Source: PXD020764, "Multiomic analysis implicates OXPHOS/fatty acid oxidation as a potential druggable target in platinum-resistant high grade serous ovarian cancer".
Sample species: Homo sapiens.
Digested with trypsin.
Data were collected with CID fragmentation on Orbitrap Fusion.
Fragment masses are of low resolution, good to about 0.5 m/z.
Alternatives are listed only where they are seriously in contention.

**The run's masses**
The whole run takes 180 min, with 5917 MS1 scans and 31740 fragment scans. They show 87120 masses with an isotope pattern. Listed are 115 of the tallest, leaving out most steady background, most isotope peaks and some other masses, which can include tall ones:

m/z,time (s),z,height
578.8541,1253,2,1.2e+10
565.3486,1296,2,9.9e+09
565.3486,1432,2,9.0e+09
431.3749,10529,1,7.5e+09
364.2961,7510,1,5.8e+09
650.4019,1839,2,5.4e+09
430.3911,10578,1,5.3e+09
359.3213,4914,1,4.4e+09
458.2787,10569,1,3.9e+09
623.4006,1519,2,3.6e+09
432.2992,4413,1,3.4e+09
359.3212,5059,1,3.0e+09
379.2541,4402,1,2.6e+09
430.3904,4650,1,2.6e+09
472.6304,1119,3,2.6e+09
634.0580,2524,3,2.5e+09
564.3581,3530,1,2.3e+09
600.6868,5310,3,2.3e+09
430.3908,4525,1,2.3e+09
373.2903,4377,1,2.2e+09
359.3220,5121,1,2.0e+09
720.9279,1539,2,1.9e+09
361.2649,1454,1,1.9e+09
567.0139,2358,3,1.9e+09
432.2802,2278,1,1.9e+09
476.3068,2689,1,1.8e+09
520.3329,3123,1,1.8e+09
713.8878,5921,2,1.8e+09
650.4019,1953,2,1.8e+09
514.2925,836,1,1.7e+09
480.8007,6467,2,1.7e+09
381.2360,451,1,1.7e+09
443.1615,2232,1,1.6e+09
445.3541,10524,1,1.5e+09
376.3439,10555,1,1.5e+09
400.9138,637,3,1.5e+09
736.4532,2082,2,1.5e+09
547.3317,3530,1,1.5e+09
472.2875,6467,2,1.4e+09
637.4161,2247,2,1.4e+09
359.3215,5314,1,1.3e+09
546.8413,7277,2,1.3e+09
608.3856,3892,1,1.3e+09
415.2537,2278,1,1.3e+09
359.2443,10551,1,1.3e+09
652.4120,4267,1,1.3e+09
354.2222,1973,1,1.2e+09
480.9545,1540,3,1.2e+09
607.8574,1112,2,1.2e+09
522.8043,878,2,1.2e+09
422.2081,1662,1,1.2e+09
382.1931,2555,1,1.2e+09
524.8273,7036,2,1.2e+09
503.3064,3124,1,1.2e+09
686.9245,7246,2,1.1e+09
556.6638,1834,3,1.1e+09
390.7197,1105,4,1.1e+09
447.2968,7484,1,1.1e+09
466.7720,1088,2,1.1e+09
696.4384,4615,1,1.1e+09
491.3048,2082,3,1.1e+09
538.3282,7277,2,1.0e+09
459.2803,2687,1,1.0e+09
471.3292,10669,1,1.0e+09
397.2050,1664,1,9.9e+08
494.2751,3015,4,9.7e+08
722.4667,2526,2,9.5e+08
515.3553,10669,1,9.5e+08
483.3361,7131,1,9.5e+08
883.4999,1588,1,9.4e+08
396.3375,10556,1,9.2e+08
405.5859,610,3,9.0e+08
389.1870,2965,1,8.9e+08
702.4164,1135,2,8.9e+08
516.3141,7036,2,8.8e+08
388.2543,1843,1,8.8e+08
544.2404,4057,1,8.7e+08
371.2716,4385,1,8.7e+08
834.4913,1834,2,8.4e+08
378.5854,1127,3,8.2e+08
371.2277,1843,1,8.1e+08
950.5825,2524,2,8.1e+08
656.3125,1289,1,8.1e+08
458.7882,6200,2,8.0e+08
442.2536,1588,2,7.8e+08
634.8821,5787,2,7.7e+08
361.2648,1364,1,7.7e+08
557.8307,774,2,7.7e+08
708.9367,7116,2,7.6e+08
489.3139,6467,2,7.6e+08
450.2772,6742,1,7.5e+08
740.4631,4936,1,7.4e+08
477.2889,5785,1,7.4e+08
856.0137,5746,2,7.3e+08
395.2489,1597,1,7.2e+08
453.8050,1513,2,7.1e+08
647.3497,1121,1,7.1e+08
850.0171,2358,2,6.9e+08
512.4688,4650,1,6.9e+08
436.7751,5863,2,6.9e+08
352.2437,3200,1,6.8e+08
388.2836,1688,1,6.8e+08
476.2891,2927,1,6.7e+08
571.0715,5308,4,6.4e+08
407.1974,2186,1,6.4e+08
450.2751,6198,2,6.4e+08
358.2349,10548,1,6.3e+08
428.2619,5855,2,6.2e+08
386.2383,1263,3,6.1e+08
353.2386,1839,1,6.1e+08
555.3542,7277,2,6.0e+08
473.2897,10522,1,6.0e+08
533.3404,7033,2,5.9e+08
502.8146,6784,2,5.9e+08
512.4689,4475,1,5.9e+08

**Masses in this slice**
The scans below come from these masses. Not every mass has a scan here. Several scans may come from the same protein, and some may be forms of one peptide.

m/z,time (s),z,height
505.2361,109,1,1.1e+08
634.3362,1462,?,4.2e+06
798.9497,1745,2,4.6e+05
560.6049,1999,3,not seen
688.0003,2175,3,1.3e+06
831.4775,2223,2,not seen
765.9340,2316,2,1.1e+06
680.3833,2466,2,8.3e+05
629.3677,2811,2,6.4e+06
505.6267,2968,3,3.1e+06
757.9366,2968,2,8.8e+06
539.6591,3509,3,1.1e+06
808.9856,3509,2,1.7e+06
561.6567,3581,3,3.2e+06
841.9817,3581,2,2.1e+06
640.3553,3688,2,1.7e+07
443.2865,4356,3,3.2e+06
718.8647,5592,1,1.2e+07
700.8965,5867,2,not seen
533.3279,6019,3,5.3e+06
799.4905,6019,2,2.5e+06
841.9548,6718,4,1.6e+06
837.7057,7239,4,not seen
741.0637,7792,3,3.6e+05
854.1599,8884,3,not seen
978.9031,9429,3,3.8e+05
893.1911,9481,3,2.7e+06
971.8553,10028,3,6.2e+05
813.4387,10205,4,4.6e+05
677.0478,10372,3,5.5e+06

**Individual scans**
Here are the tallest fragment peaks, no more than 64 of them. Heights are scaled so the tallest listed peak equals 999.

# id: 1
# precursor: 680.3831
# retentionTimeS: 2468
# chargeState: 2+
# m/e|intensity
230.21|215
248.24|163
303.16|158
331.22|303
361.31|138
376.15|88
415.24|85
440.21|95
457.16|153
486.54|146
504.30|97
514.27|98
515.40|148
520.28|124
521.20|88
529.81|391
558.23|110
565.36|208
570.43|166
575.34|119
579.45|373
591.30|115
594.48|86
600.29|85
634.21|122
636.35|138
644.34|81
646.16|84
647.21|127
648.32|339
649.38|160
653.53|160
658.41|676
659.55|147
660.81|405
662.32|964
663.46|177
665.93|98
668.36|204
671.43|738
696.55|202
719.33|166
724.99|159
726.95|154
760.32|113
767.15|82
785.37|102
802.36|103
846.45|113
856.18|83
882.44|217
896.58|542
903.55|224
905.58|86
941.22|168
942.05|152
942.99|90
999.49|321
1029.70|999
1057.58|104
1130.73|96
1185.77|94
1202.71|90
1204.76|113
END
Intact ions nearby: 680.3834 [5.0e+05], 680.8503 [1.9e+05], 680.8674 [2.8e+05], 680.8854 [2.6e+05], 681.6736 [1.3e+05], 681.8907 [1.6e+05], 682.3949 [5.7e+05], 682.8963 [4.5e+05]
Suggested sequence: [TMT6plex]-TPFGK[Acetyl]TPGQR (0.99)
Assigned peaks:
303.16 y2 or a1
331.22 b1
440.21 y4-NH3
457.16 y4
515.40 y9 2+
558.23 y5
575.34 b3
671.43 parent-H2O 2+
785.37 y7
802.36 b5
903.55 b6
1029.70 y9
1057.58 b8
1185.77 b9

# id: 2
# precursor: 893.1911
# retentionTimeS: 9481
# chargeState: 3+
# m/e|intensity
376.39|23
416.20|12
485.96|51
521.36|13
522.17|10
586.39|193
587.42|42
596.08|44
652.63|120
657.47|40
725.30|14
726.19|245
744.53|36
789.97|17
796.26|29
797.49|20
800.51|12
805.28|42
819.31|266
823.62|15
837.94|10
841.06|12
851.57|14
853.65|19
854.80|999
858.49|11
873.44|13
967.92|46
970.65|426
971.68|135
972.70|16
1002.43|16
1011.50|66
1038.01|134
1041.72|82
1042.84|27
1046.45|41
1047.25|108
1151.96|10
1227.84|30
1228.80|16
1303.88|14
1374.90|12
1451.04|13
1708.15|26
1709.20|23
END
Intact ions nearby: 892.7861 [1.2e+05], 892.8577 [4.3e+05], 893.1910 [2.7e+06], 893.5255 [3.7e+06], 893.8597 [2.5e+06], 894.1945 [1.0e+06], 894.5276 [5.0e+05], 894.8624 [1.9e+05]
Suggested sequence: [TMT6plex]-K[TMT6plex]EDLVFIFWAPESAPLK[TMT6plex] (0.99)
Assigned peaks:
376.39 y1
485.96 y7 2+
586.39 y3
596.08 b6 2+
652.63 b7 2+
657.47 y4
726.19 b8 2+
819.31 b9 2+
854.80 b10 2+
967.92 b12 2+
970.65 y7
971.68 y7 13C
1011.50 b13 2+
1041.72 y8
1042.84 y8 13C
1227.84 y9
1228.80 y9 13C
1303.88 b7
1374.90 y10
1708.15 b10
1709.20 b10 13C

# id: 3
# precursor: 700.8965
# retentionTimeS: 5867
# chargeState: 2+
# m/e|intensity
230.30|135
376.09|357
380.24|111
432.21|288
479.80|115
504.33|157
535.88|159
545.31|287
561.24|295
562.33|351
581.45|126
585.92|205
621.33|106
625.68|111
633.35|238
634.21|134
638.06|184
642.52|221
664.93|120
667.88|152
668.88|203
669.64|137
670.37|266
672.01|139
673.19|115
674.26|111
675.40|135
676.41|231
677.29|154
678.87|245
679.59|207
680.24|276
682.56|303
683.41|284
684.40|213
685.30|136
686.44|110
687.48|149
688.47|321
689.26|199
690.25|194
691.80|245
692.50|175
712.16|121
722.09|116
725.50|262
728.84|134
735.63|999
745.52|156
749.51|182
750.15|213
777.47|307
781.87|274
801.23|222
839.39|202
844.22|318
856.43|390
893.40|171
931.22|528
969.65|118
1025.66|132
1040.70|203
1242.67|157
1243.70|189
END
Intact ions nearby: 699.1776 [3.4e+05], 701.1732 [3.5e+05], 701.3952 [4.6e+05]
Suggested sequence: [TMT6plex]-MAIMYWK[TMT6plex] (0.99)
Assigned peaks:
376.09 y1
432.21 b2
545.31 b3
562.33 y2
676.41 b4
691.80 parent-H2O 2+
725.50 y3
839.39 b5
856.43 y4
969.65 y5
1040.70 y6

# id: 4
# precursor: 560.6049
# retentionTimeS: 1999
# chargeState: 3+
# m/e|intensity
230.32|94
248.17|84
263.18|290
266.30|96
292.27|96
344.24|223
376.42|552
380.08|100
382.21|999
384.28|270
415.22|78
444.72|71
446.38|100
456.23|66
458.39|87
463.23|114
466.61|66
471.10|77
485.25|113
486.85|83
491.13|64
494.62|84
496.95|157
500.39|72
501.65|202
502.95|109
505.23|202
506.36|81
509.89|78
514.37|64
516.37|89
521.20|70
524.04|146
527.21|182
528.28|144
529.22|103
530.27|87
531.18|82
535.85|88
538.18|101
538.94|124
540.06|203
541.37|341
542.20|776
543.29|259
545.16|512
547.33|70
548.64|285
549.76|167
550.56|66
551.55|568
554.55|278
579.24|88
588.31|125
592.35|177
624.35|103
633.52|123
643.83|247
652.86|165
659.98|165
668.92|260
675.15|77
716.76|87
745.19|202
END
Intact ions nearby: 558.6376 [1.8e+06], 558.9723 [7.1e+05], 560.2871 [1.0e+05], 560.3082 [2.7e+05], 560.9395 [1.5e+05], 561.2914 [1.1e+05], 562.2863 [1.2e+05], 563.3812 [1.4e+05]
Suggested sequence: [Acetyl]-MK[Acetyl]AQGETEESEK[TMT6plex] (0.95)
Assigned peaks:
344.24 b2
376.42 y1
415.22 b3
505.23 y2
506.36 y2 13C
545.16 b9 2+
588.31 b10 2+
592.35 y3
633.52 y9 2+
652.86 b11 2+
668.92 y10 2+

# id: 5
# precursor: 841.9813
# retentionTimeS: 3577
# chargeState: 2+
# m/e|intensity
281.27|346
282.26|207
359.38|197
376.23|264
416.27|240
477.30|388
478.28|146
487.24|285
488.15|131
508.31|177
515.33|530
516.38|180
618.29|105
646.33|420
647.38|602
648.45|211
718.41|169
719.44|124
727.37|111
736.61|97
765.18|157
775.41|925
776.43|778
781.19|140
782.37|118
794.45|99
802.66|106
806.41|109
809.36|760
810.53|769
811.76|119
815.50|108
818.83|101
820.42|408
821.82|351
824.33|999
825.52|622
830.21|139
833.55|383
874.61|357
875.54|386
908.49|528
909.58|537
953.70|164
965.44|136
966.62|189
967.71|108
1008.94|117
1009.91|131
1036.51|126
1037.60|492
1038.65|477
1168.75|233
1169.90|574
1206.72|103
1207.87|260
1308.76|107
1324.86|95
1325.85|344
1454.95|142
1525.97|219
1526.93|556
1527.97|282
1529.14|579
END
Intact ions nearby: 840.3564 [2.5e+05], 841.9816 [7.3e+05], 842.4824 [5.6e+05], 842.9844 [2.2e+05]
Suggested sequence: [TMT6plex]-EGVMYVGAK[Acetyl]TK[TMT6plex] (0.99)
Assigned peaks:
376.23 y1
416.27 b2
477.30 y2
478.28 y2 13C
487.24 a3
515.33 b3
516.38 b3 13C
618.29 a4
646.33 b4
647.38 y3
648.45 y3 13C
718.41 y4
775.41 y5
809.36 b5
874.61 y6
908.49 b6
965.44 b7
1036.51 b8
1037.60 y7
1168.75 y8
1206.72 b9
1324.86 y10

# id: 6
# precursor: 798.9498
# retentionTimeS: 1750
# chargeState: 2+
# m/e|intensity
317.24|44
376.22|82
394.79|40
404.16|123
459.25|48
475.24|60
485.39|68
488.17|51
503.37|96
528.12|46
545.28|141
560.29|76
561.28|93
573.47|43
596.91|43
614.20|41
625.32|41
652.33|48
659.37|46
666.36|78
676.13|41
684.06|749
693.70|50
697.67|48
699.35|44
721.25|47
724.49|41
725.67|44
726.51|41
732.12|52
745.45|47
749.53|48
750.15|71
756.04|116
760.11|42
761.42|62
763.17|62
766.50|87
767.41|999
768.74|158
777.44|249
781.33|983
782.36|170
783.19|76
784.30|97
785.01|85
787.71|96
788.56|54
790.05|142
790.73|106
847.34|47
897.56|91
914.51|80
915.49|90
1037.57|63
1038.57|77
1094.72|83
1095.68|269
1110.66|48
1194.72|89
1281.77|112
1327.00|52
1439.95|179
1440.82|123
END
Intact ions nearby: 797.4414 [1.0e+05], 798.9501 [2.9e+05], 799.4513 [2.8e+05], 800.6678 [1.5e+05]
Suggested sequence: [TMT6plex]-SSVGPSK[Acetyl]PVSQPR (0.90)
Assigned peaks:
317.24 b1
376.22 a2
404.16 b2
475.24 a3
485.39 b3-H2O
503.37 b3
560.29 b4
666.36 y6-NH3
790.05 parent-H2O 2+
897.56 b7-NH3
914.51 b7
1037.57 y9
1094.72 y10
1110.66 b9

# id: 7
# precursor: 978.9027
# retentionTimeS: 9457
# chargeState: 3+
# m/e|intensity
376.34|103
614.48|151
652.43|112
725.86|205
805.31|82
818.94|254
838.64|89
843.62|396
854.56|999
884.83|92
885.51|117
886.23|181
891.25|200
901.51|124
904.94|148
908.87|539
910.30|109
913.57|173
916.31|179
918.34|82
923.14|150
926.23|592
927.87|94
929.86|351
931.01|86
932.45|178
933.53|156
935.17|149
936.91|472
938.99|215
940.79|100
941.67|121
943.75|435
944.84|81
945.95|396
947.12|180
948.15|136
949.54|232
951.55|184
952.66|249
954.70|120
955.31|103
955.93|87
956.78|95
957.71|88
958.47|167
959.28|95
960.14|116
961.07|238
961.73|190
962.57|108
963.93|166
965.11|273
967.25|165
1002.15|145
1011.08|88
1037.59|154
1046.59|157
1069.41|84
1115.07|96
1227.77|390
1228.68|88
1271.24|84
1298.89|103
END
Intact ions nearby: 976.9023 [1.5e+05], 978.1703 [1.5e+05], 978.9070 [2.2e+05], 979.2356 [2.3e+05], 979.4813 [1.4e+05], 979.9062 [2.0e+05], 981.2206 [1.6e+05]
Compared with scan 2, this peptide measures about 257.13 Da heavier. Shared peaks include scan 2's b7 2+, b9 2+, b10 2+, b13 2+ and y1. Shifted by that mass, divided by the ion's charge: that scan's y3 to 843.62 (y5 here), y7 to 1227.77 (y9 here), y7 2+ to 614.48 (y9 2+ here), y8 to 1298.89 (y10 here).
Suggested sequence: [TMT6plex]-K[TMT6plex]EDLVFIFWAPESAPLK[Acetyl]SK[TMT6plex] (0.99)
Assigned peaks:
376.34 y1
614.48 y9 2+
652.43 b7 2+
818.94 b9 2+
843.62 y5
854.56 b10 2+
1011.08 b13 2+
1046.59 b14 2+
1227.77 y9
1228.68 y9 13C
1298.89 y10

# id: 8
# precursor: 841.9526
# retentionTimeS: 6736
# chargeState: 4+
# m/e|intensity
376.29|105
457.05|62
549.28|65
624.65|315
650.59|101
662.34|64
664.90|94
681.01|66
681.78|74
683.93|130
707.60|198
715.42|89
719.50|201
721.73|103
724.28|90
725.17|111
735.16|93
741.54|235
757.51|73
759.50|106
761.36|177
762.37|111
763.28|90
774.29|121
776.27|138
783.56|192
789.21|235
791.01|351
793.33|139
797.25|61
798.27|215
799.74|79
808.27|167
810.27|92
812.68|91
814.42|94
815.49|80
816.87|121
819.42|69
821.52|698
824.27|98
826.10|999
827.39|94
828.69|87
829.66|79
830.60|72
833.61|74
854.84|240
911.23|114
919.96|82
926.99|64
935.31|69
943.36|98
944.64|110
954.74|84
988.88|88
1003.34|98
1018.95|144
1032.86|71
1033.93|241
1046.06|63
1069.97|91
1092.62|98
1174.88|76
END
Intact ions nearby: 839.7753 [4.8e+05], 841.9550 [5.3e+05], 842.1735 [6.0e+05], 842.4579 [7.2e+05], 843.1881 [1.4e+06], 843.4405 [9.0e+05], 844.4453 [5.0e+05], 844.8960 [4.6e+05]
Suggested sequence: [TMT6plex]-K[TMT6plex]PVEGYDISFLITNFHTEQM[Oxidation]YK[TMT6plex] selected as M+1 (0.55) or [TMT6plex]-K[TMT6plex]PVEGYDISFLITN[Deamidated]FHTEQM[Oxidation]YK[TMT6plex] (0.20)
Assigned peaks for the first candidate:
376.29 y1
457.05 b4 2+
624.65 b7 2+
664.90 y8 2+
681.01 b8 2+
783.56 b3
798.27 b10 2+
814.42 y4
854.84 b11 2+
911.23 b12 2+
943.36 y5
1018.95 b14 2+

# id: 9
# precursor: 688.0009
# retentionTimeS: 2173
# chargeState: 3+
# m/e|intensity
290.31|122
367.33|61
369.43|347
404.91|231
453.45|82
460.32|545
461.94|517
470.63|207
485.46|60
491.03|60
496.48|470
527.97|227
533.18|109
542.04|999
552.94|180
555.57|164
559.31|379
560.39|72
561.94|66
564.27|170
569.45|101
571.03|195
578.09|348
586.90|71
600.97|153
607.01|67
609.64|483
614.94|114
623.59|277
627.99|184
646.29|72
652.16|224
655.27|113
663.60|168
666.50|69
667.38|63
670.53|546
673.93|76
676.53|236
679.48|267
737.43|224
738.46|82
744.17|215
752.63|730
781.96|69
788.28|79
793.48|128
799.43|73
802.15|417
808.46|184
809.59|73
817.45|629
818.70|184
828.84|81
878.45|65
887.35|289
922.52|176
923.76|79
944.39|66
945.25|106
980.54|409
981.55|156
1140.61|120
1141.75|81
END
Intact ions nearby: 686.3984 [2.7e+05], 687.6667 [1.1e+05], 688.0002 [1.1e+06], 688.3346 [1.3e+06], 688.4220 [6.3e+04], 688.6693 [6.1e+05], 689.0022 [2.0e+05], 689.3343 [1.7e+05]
Suggested sequence: [TMT6plex]-HELQANC[Carbamidomethyl]YEEVK[Acetyl]DR (0.99)
Assigned peaks:
290.31 y2
367.33 b1
369.43 b4 2+
404.91 b5 2+
460.32 y3
461.94 b6 2+
485.46 y11 3+
491.03 y7 2+
542.04 b7 2+
559.31 y4
560.39 y4 13C
561.94 y8-H2O 2+
571.03 y8 2+
623.59 b8 2+
627.99 y9 2+
663.60 y10 2+
737.43 b4
738.46 b4 13C
752.63 b10 2+
799.43 y6-H2O
802.15 b11 2+
808.46 b5
809.59 b5 13C
817.45 y6
887.35 b12 2+
922.52 b6
944.39 b13 2+
980.54 y7
981.55 y7 13C
1140.61 y8
1141.75 y8 13C

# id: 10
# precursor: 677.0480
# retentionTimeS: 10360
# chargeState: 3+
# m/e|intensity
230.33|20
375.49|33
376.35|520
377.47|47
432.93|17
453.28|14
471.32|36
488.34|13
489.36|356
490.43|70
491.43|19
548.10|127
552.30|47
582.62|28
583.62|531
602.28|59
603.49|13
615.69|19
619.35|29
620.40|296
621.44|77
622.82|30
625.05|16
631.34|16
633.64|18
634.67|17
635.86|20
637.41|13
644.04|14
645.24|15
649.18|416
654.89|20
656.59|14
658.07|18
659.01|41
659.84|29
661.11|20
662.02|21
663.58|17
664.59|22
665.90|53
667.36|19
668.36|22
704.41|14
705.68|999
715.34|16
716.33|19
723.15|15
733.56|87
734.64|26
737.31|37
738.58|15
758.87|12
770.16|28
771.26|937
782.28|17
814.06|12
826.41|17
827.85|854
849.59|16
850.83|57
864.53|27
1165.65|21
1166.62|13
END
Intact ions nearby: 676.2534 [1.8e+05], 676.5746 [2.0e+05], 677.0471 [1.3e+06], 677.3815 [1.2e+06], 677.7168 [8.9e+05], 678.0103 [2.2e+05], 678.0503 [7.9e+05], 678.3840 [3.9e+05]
Suggested sequence: [TMT6plex]-ENTYPFLAMIMLK[TMT6plex] (0.99)
Assigned peaks:
376.35 y1
377.47 y1 13C
471.32 y2-H2O
489.36 y2
490.43 y2 13C
548.10 b7 2+
583.62 b8 2+
620.40 y3
621.44 y3 13C
649.18 b9 2+
705.68 b10 2+
733.56 y4
734.64 y4 13C
737.31 b4
771.26 b11 2+
827.85 b12 2+
864.53 y5
1165.65 b8
1166.62 b8 13C

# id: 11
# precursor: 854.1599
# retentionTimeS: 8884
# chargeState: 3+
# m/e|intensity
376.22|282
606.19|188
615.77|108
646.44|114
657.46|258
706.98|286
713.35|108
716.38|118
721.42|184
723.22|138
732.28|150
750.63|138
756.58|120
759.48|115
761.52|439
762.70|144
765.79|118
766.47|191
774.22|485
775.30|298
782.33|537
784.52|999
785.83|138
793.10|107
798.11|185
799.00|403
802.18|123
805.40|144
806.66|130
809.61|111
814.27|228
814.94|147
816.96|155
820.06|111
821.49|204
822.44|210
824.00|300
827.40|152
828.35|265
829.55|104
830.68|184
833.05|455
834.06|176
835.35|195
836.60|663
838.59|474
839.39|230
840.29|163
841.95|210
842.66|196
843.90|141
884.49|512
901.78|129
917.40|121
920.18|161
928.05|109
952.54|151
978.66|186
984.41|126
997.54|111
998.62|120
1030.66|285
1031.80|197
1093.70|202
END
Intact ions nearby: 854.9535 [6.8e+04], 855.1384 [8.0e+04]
Suggested sequence: none found

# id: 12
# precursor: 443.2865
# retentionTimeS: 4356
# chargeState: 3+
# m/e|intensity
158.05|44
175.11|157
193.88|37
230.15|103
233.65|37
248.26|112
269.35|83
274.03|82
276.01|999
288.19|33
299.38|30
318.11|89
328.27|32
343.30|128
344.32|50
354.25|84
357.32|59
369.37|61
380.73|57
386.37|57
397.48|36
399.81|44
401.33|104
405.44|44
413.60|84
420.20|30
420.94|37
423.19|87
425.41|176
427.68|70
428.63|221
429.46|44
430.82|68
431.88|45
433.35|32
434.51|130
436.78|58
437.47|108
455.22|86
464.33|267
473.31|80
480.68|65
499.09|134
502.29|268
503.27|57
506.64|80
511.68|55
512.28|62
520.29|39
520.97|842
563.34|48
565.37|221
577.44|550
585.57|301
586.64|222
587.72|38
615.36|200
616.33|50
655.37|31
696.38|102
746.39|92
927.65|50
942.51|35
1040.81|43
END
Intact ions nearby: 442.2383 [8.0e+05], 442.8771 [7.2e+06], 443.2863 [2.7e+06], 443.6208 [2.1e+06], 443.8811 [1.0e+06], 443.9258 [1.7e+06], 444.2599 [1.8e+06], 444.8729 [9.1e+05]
Suggested sequence: [TMT6plex]-RPVMLTLLR (0.99)
Assigned peaks:
158.05 y1-NH3
175.11 y1
288.19 y2
357.32 b4 2+
386.37 b1
401.33 y3
413.60 b5 2+
423.19 y7 2+
437.47 parent-H2O 3+
455.22 b6-H2O 2+ or a2
464.33 b6 2+
502.29 y4
503.27 y4 13C
520.97 b7 2+
565.37 b3-NH3
577.44 b8 2+
615.36 y5
616.33 y5 13C
696.38 b4-NH3
746.39 y6
927.65 b6
942.51 y8

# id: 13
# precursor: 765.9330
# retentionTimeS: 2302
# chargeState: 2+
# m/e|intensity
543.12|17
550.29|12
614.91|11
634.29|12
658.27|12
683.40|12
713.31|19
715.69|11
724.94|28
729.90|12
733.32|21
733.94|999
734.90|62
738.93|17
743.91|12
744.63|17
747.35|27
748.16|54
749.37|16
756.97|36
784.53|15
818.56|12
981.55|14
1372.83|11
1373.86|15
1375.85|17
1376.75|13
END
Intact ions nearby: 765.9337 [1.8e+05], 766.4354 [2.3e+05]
Suggested sequence: [TMT6plex]-SK[Acetyl]M[Oxidation]IYASSK[TMT6plex] (0.85)
Assigned peaks:
550.29 y3
747.35 b4
756.97 parent-H2O 2+

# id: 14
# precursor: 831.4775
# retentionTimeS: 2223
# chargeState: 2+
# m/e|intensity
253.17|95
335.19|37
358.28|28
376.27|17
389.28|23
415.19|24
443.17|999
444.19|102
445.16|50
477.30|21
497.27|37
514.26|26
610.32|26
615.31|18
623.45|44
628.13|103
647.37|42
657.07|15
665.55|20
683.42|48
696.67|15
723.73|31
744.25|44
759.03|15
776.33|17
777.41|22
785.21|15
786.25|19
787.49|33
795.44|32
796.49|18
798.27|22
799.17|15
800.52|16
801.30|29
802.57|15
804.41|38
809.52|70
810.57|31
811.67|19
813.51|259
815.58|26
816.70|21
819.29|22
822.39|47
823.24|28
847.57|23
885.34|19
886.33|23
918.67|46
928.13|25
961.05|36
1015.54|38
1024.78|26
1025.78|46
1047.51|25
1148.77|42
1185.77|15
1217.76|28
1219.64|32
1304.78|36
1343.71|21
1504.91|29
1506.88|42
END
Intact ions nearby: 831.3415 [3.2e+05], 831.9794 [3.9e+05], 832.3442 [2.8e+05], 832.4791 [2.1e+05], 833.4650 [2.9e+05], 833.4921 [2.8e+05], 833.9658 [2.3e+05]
Suggested sequence: [TMT6plex]-QGVTEAAEK[Acetyl]TK[TMT6plex] (0.99)
Assigned peaks:
376.27 y1
415.19 b2
477.30 y2
497.27 b3-NH3
514.26 b3
647.37 y3
744.25 b5
787.49 a6
815.58 b6
847.57 y5
886.33 b7
918.67 y6
1015.54 b8
1047.51 y7
1148.77 y8
1304.78 y10

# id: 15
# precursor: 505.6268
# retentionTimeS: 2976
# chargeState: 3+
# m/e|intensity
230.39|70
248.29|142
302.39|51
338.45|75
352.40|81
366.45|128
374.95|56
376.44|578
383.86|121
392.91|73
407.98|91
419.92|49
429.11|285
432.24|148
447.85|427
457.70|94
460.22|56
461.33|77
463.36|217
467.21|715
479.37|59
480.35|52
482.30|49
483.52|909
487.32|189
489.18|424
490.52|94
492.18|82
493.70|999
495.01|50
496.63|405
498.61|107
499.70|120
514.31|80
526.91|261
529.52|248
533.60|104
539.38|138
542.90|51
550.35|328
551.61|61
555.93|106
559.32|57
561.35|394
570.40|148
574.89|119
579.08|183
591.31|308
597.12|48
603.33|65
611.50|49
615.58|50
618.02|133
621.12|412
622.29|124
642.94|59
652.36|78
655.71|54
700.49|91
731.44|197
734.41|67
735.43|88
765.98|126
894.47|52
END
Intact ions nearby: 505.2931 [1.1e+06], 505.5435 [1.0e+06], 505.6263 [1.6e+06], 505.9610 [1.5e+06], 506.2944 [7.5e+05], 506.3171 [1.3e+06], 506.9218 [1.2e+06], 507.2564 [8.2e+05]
Suggested sequence: [TMT6plex]-SK[Acetyl]MIYASSK[TMT6plex] (0.99)
Assigned peaks:
366.45 b4 2+
376.44 y1
383.86 y5-H2O 2+
392.91 y5 2+
447.85 b5 2+
463.36 y2
483.52 b6 2+
487.32 b2
499.70 parent-H2O 3+
526.91 b7 2+
550.35 y3
561.35 b8-H2O 2+
570.40 b8 2+
603.33 y4-H2O
731.44 b4
894.47 b5

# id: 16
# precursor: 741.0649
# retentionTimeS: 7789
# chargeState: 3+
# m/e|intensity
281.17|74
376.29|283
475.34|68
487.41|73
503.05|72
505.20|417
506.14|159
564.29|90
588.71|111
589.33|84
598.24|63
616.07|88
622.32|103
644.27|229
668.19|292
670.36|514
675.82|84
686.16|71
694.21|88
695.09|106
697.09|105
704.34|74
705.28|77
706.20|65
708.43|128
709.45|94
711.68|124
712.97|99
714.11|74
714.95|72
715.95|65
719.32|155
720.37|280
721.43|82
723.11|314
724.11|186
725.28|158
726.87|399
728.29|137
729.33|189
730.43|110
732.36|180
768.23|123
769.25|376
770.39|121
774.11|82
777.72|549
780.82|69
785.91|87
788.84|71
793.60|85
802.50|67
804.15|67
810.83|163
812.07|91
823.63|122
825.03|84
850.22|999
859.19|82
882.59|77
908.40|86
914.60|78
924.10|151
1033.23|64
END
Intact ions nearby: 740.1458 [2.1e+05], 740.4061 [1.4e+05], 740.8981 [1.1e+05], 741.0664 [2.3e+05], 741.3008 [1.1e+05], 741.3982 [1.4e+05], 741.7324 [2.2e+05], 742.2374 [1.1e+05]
Suggested sequence: [TMT6plex]-APVMNTWFYITYEK[TMT6plex] (0.90)
Assigned peaks:
376.29 y1
505.20 y2
506.14 y2 13C
588.71 b8 2+
668.19 y3
670.36 b9 2+
726.87 b10 2+
769.25 y4
770.39 y4 13C
777.72 b11 2+
859.19 b12 2+
882.59 y5

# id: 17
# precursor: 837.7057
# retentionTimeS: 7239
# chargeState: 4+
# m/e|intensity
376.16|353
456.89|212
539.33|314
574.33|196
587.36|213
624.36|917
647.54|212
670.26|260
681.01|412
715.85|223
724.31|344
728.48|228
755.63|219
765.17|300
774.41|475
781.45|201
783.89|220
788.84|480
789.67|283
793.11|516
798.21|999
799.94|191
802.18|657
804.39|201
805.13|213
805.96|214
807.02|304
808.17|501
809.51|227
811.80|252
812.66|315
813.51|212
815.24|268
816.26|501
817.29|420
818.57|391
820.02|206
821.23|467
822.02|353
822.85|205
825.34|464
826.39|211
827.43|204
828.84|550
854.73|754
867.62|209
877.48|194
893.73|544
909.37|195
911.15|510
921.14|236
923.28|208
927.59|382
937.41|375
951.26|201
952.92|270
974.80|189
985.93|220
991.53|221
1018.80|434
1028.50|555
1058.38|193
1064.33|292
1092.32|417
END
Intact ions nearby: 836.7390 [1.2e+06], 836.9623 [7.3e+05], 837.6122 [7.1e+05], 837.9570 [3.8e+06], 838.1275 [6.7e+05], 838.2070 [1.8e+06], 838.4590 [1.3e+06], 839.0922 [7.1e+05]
Suggested sequence: [TMT6plex]-K[TMT6plex]PVEGYDISFLITNFHTEQMYK[TMT6plex] (0.99)
Assigned peaks:
376.16 y1
456.89 b4 2+
539.33 y2
587.36 b1
624.36 b7 2+
670.26 y3
681.01 b8 2+
724.31 b9 2+
781.45 y4-NH3
798.21 y4 or b10 2+
821.23 y11 2+
854.73 b11 2+
877.48 y12 2+
893.73 b19 3+
909.37 y5-H2O
911.15 b12 2+
927.59 y5
937.41 b20 3+
951.26 y13 2+
1018.80 b14 2+
1028.50 y6
1092.32 b15 2+

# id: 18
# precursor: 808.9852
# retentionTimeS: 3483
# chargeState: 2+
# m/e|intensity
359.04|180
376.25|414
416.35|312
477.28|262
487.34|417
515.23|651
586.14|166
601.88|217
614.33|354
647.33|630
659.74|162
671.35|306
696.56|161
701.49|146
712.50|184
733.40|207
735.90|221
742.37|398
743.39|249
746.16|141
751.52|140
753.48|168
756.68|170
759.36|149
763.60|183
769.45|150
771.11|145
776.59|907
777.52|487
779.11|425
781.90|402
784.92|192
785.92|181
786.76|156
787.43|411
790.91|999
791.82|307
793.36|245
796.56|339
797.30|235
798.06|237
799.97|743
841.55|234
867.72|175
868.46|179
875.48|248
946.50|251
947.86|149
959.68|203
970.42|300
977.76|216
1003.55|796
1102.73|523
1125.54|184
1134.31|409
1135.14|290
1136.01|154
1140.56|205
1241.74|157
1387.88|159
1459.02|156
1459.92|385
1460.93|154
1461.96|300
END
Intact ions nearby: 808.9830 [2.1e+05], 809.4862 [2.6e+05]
Suggested sequence: [TMT6plex]-EGVVGAVEK[Acetyl]TK[TMT6plex] (0.99)
Assigned peaks:
359.04 b1
376.25 y1
416.35 b2
477.28 y2
487.34 a3
515.23 b3
614.33 b4
647.33 y3
671.35 b5
742.37 b6
743.39 b6 13C
759.36 y4-NH3
776.59 y4
777.52 y4 13C
799.97 parent-H2O 2+
841.55 b7
875.48 y5
946.50 y6
970.42 b8
1003.55 y7
1102.73 y8
1140.56 b9
1241.74 b10

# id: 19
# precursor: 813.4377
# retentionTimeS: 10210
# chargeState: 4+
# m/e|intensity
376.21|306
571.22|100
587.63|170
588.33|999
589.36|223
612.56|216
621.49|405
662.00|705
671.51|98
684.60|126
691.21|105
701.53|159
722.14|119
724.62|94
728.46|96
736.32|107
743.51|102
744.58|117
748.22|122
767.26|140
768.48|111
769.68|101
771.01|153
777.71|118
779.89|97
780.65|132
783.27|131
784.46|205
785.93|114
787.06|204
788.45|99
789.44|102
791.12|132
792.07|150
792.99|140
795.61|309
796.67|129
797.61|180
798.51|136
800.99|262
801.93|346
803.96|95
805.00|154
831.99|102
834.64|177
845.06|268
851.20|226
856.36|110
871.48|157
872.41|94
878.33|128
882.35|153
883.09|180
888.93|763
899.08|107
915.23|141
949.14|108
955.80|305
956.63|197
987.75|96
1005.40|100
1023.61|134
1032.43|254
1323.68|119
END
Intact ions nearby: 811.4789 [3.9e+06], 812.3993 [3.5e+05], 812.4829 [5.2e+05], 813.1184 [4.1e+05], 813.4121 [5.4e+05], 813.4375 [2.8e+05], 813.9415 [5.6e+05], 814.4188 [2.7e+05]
Suggested sequence: [TMT6plex]-EILVGDVGQTVDDPYATFVK[Acetyl]MLPDK[TMT6plex] (0.90)
Assigned peaks:
376.21 y1
588.33 y3
589.36 y3 13C
621.49 b10 2+
684.60 b4
701.53 y4
728.46 b12 2+
785.93 b13 2+
834.64 b14 2+
955.80 y14 2+ or b7

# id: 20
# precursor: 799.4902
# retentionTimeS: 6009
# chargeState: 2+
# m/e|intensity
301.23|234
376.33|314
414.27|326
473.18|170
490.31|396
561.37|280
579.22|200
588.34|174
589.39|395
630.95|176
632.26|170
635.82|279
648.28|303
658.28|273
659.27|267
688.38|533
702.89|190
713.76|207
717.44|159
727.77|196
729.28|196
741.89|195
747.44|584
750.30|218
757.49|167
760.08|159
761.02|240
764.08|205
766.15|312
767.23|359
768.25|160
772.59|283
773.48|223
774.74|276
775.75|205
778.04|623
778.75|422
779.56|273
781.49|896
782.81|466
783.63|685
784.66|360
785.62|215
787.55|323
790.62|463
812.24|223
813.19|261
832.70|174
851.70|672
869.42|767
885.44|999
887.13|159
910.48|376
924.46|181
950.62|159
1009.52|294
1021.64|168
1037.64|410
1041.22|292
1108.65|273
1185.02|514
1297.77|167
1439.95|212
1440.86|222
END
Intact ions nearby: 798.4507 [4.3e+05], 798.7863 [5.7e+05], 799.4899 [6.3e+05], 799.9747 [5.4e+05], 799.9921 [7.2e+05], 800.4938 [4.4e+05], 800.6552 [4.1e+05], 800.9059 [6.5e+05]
Suggested sequence: [TMT6plex]-AIFSVYVVNK[TMT6plex] (0.99)
Assigned peaks:
301.23 b1
376.33 y1
414.27 b2
473.18 y2-NH3
490.31 y2
561.37 b3
589.39 y3
648.28 b4
688.38 y4
747.44 b5
790.62 parent-H2O 2+
851.70 y5
910.48 b6
950.62 y6
1009.52 b7
1037.64 y7
1108.65 b8
1297.77 y9

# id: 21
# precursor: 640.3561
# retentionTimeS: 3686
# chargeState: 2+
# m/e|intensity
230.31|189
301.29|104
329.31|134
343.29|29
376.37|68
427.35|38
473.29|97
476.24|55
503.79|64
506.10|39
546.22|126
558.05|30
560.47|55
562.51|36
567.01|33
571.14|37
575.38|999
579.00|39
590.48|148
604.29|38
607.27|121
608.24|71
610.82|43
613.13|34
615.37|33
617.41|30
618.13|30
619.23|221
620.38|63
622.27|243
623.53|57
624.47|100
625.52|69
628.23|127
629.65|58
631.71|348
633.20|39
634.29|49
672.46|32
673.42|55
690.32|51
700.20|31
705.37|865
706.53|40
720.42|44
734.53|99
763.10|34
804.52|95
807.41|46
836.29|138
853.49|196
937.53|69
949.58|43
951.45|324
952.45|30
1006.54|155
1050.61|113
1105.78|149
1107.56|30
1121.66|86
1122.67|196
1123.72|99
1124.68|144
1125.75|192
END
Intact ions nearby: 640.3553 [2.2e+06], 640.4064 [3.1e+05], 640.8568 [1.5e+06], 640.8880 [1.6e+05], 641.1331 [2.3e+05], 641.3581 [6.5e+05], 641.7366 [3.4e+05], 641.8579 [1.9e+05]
Suggested sequence: [TMT6plex]-VFNDMK[Acetyl]VR (0.99)
Assigned peaks:
301.29 a1
329.31 b1
427.35 y3-NH3
562.51 a3
575.38 y4
590.48 b3
631.71 parent-H2O 2+
672.46 y5-H2O
673.42 y5-NH3
690.32 y5
705.37 b4
706.53 b4 13C
804.52 y6
951.45 y7
952.45 y7 13C
1006.54 b6

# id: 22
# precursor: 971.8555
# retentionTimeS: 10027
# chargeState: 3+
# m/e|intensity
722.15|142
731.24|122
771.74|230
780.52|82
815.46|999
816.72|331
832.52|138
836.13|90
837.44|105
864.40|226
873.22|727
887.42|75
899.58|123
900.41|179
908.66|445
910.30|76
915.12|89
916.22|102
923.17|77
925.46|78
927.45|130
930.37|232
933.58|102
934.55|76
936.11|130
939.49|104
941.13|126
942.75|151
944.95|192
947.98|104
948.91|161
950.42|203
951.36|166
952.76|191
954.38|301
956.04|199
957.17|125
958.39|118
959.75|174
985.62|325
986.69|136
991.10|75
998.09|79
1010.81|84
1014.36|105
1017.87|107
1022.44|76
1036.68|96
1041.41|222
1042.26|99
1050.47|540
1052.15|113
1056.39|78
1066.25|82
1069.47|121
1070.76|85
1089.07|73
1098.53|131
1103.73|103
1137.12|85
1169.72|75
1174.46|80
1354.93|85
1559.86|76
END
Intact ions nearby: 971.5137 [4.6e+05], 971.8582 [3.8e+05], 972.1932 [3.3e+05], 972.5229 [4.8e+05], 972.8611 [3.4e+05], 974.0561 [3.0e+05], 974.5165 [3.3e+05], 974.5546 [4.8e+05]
Suggested sequence: [TMT6plex]-SLDLSSPNMANTVNAALK[Acetyl]PLETLSR (0.90)
Assigned peaks:
731.24 b12 2+
780.52 b13 2+
815.46 y7
832.52 b6
837.44 b14 2+
873.22 b15 2+
899.58 b16-H2O 2+
908.66 b16 2+
936.11 y17 2+
956.04 b17-H2O 2+
985.62 y8
986.69 y8 13C
1050.47 b18 2+
1098.53 y9 or b19 2+
1169.72 y10
1174.46 b9
1354.93 y12
1559.86 b13

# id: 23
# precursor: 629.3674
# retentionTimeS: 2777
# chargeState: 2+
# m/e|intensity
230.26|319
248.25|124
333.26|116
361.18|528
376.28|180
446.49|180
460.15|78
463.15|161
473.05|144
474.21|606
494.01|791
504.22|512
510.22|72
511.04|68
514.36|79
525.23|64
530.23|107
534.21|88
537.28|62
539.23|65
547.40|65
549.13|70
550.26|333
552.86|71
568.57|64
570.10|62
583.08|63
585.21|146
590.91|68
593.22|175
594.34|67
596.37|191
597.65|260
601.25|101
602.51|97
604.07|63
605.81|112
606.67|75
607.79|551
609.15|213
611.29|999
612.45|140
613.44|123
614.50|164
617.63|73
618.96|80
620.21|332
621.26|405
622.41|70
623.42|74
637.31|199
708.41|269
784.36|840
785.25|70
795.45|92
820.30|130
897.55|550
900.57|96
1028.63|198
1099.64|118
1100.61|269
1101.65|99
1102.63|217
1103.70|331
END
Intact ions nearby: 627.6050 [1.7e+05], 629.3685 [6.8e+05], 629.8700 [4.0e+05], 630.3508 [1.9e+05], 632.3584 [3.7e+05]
Compared with scan 15, the neutral mass is about 257.14 Da lighter. The peaks in common include scan 15's y1, y2 and y3. Moved by the same mass: that scan's b4 to 474.21 (b2 here), b5 to 637.31 (b3 here).
Suggested sequence: [TMT6plex]-MIYASSK[TMT6plex] (0.99)
Assigned peaks:
333.26 a1
361.18 b1
376.28 y1
463.15 y2
474.21 b2
550.26 y3
620.21 parent-H2O 2+
621.26 y4
622.41 y4 13C
637.31 b3
708.41 b4
784.36 y5
785.25 y5 13C
795.45 b5
897.55 y6

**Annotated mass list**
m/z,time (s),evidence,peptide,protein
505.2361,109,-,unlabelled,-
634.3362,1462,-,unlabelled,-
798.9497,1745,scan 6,[TMT6plex]-SSVGPSK[Acetyl]PVSQPR,SPIN1
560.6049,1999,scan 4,[Acetyl]-MK[Acetyl]AQGETEESEK[TMT6plex],MED1
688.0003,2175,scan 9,[TMT6plex]-HELQANC[Carbamidomethyl]YEEVK[Acetyl]DR,CFL1
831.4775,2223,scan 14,[TMT6plex]-QGVTEAAEK[Acetyl]TK[TMT6plex],SNCG (or a close relative)
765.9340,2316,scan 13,[TMT6plex]-SK[Acetyl]M[Oxidation]IYASSK[TMT6plex],CFL1 (or a close relative)
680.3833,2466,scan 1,[TMT6plex]-TPFGK[Acetyl]TPGQR,SPIN1
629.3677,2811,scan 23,[TMT6plex]-MIYASSK[TMT6plex],CFL1 (or a close relative)
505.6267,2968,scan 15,[TMT6plex]-SK[Acetyl]MIYASSK[TMT6plex],CFL1 (or a close relative)
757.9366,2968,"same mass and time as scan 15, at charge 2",[TMT6plex]-SK[Acetyl]MIYASSK[TMT6plex],CFL1 (or a close relative)
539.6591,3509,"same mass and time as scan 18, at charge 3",[TMT6plex]-EGVVGAVEK[Acetyl]TK[TMT6plex],SNCG
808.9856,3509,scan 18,[TMT6plex]-EGVVGAVEK[Acetyl]TK[TMT6plex],SNCG
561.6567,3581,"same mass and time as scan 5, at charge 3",[TMT6plex]-EGVMYVGAK[Acetyl]TK[TMT6plex],SNCG
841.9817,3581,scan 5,[TMT6plex]-EGVMYVGAK[Acetyl]TK[TMT6plex],SNCG
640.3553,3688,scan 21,[TMT6plex]-VFNDMK[Acetyl]VR,CFL1 (or a close relative)
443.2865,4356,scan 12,[TMT6plex]-RPVMLTLLR,HUWE1
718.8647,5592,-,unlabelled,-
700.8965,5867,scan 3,[TMT6plex]-MAIMYWK[TMT6plex],MED1
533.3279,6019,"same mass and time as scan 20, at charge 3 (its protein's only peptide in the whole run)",[TMT6plex]-AIFSVYVVNK[TMT6plex],TRAPPC4 (rests on one peptide)
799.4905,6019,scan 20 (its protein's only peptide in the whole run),[TMT6plex]-AIFSVYVVNK[TMT6plex],TRAPPC4 (rests on one peptide)
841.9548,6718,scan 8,[TMT6plex]-K[TMT6plex]PVEGYDISFLITNFHTEQM[Oxidation]YK[TMT6plex] selected as M+1 (uncertain),"ARPC4, if the peptide is right"
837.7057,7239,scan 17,[TMT6plex]-K[TMT6plex]PVEGYDISFLITNFHTEQMYK[TMT6plex],ARPC4
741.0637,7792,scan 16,[TMT6plex]-APVMNTWFYITYEK[TMT6plex],SPIN1 (or a close relative)
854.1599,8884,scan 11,unlabelled,-
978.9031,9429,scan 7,[TMT6plex]-K[TMT6plex]EDLVFIFWAPESAPLK[Acetyl]SK[TMT6plex],CFL1 (or a close relative)
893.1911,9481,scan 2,[TMT6plex]-K[TMT6plex]EDLVFIFWAPESAPLK[TMT6plex],CFL1 (or a close relative)
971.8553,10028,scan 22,[TMT6plex]-SLDLSSPNMANTVNAALK[Acetyl]PLETLSR,HUWE1
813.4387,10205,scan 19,[TMT6plex]-EILVGDVGQTVDDPYATFVK[Acetyl]MLPDK[TMT6plex],CFL1
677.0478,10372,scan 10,[TMT6plex]-ENTYPFLAMIMLK[TMT6plex],FAF2

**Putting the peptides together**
- Scans 1, 6 and 16: 3 peptides of Spindlin-1 (SPIN1, Q9Y657). These scans cover residues 3-12, 38-50 and 159-172 of its 262 residues. 1 of the peptides could also come from a close relative.
- Scans 2, 7, 9, 13, 15, 19, 21 and 23: 7 peptides of Cofilin-1 (CFL1, P23528). These scans cover residues 14-21, 54-78, 96-121 and 133-146 of its 166 residues. 5 of the peptides could also come from a close relative.
- Scans 3 and 4: 2 peptides of Mediator of RNA polymerase II transcription subunit 1 (MED1, Q15648). These scans cover residues 1-12 and 187-193 of its 1581 residues.
- Scans 5, 14 and 18: 3 peptides of Gamma-synuclein (SNCG, O76070). These scans cover residues 13-45 of its 127 residues. 1 of the peptides could also come from a close relative.
- Scans 12 and 22: 2 peptides of E3 ubiquitin-protein ligase HUWE1 (HUWE1, Q7Z6Z7). These scans cover residues 1676-1684 and 2231-2255 of its 4374 residues.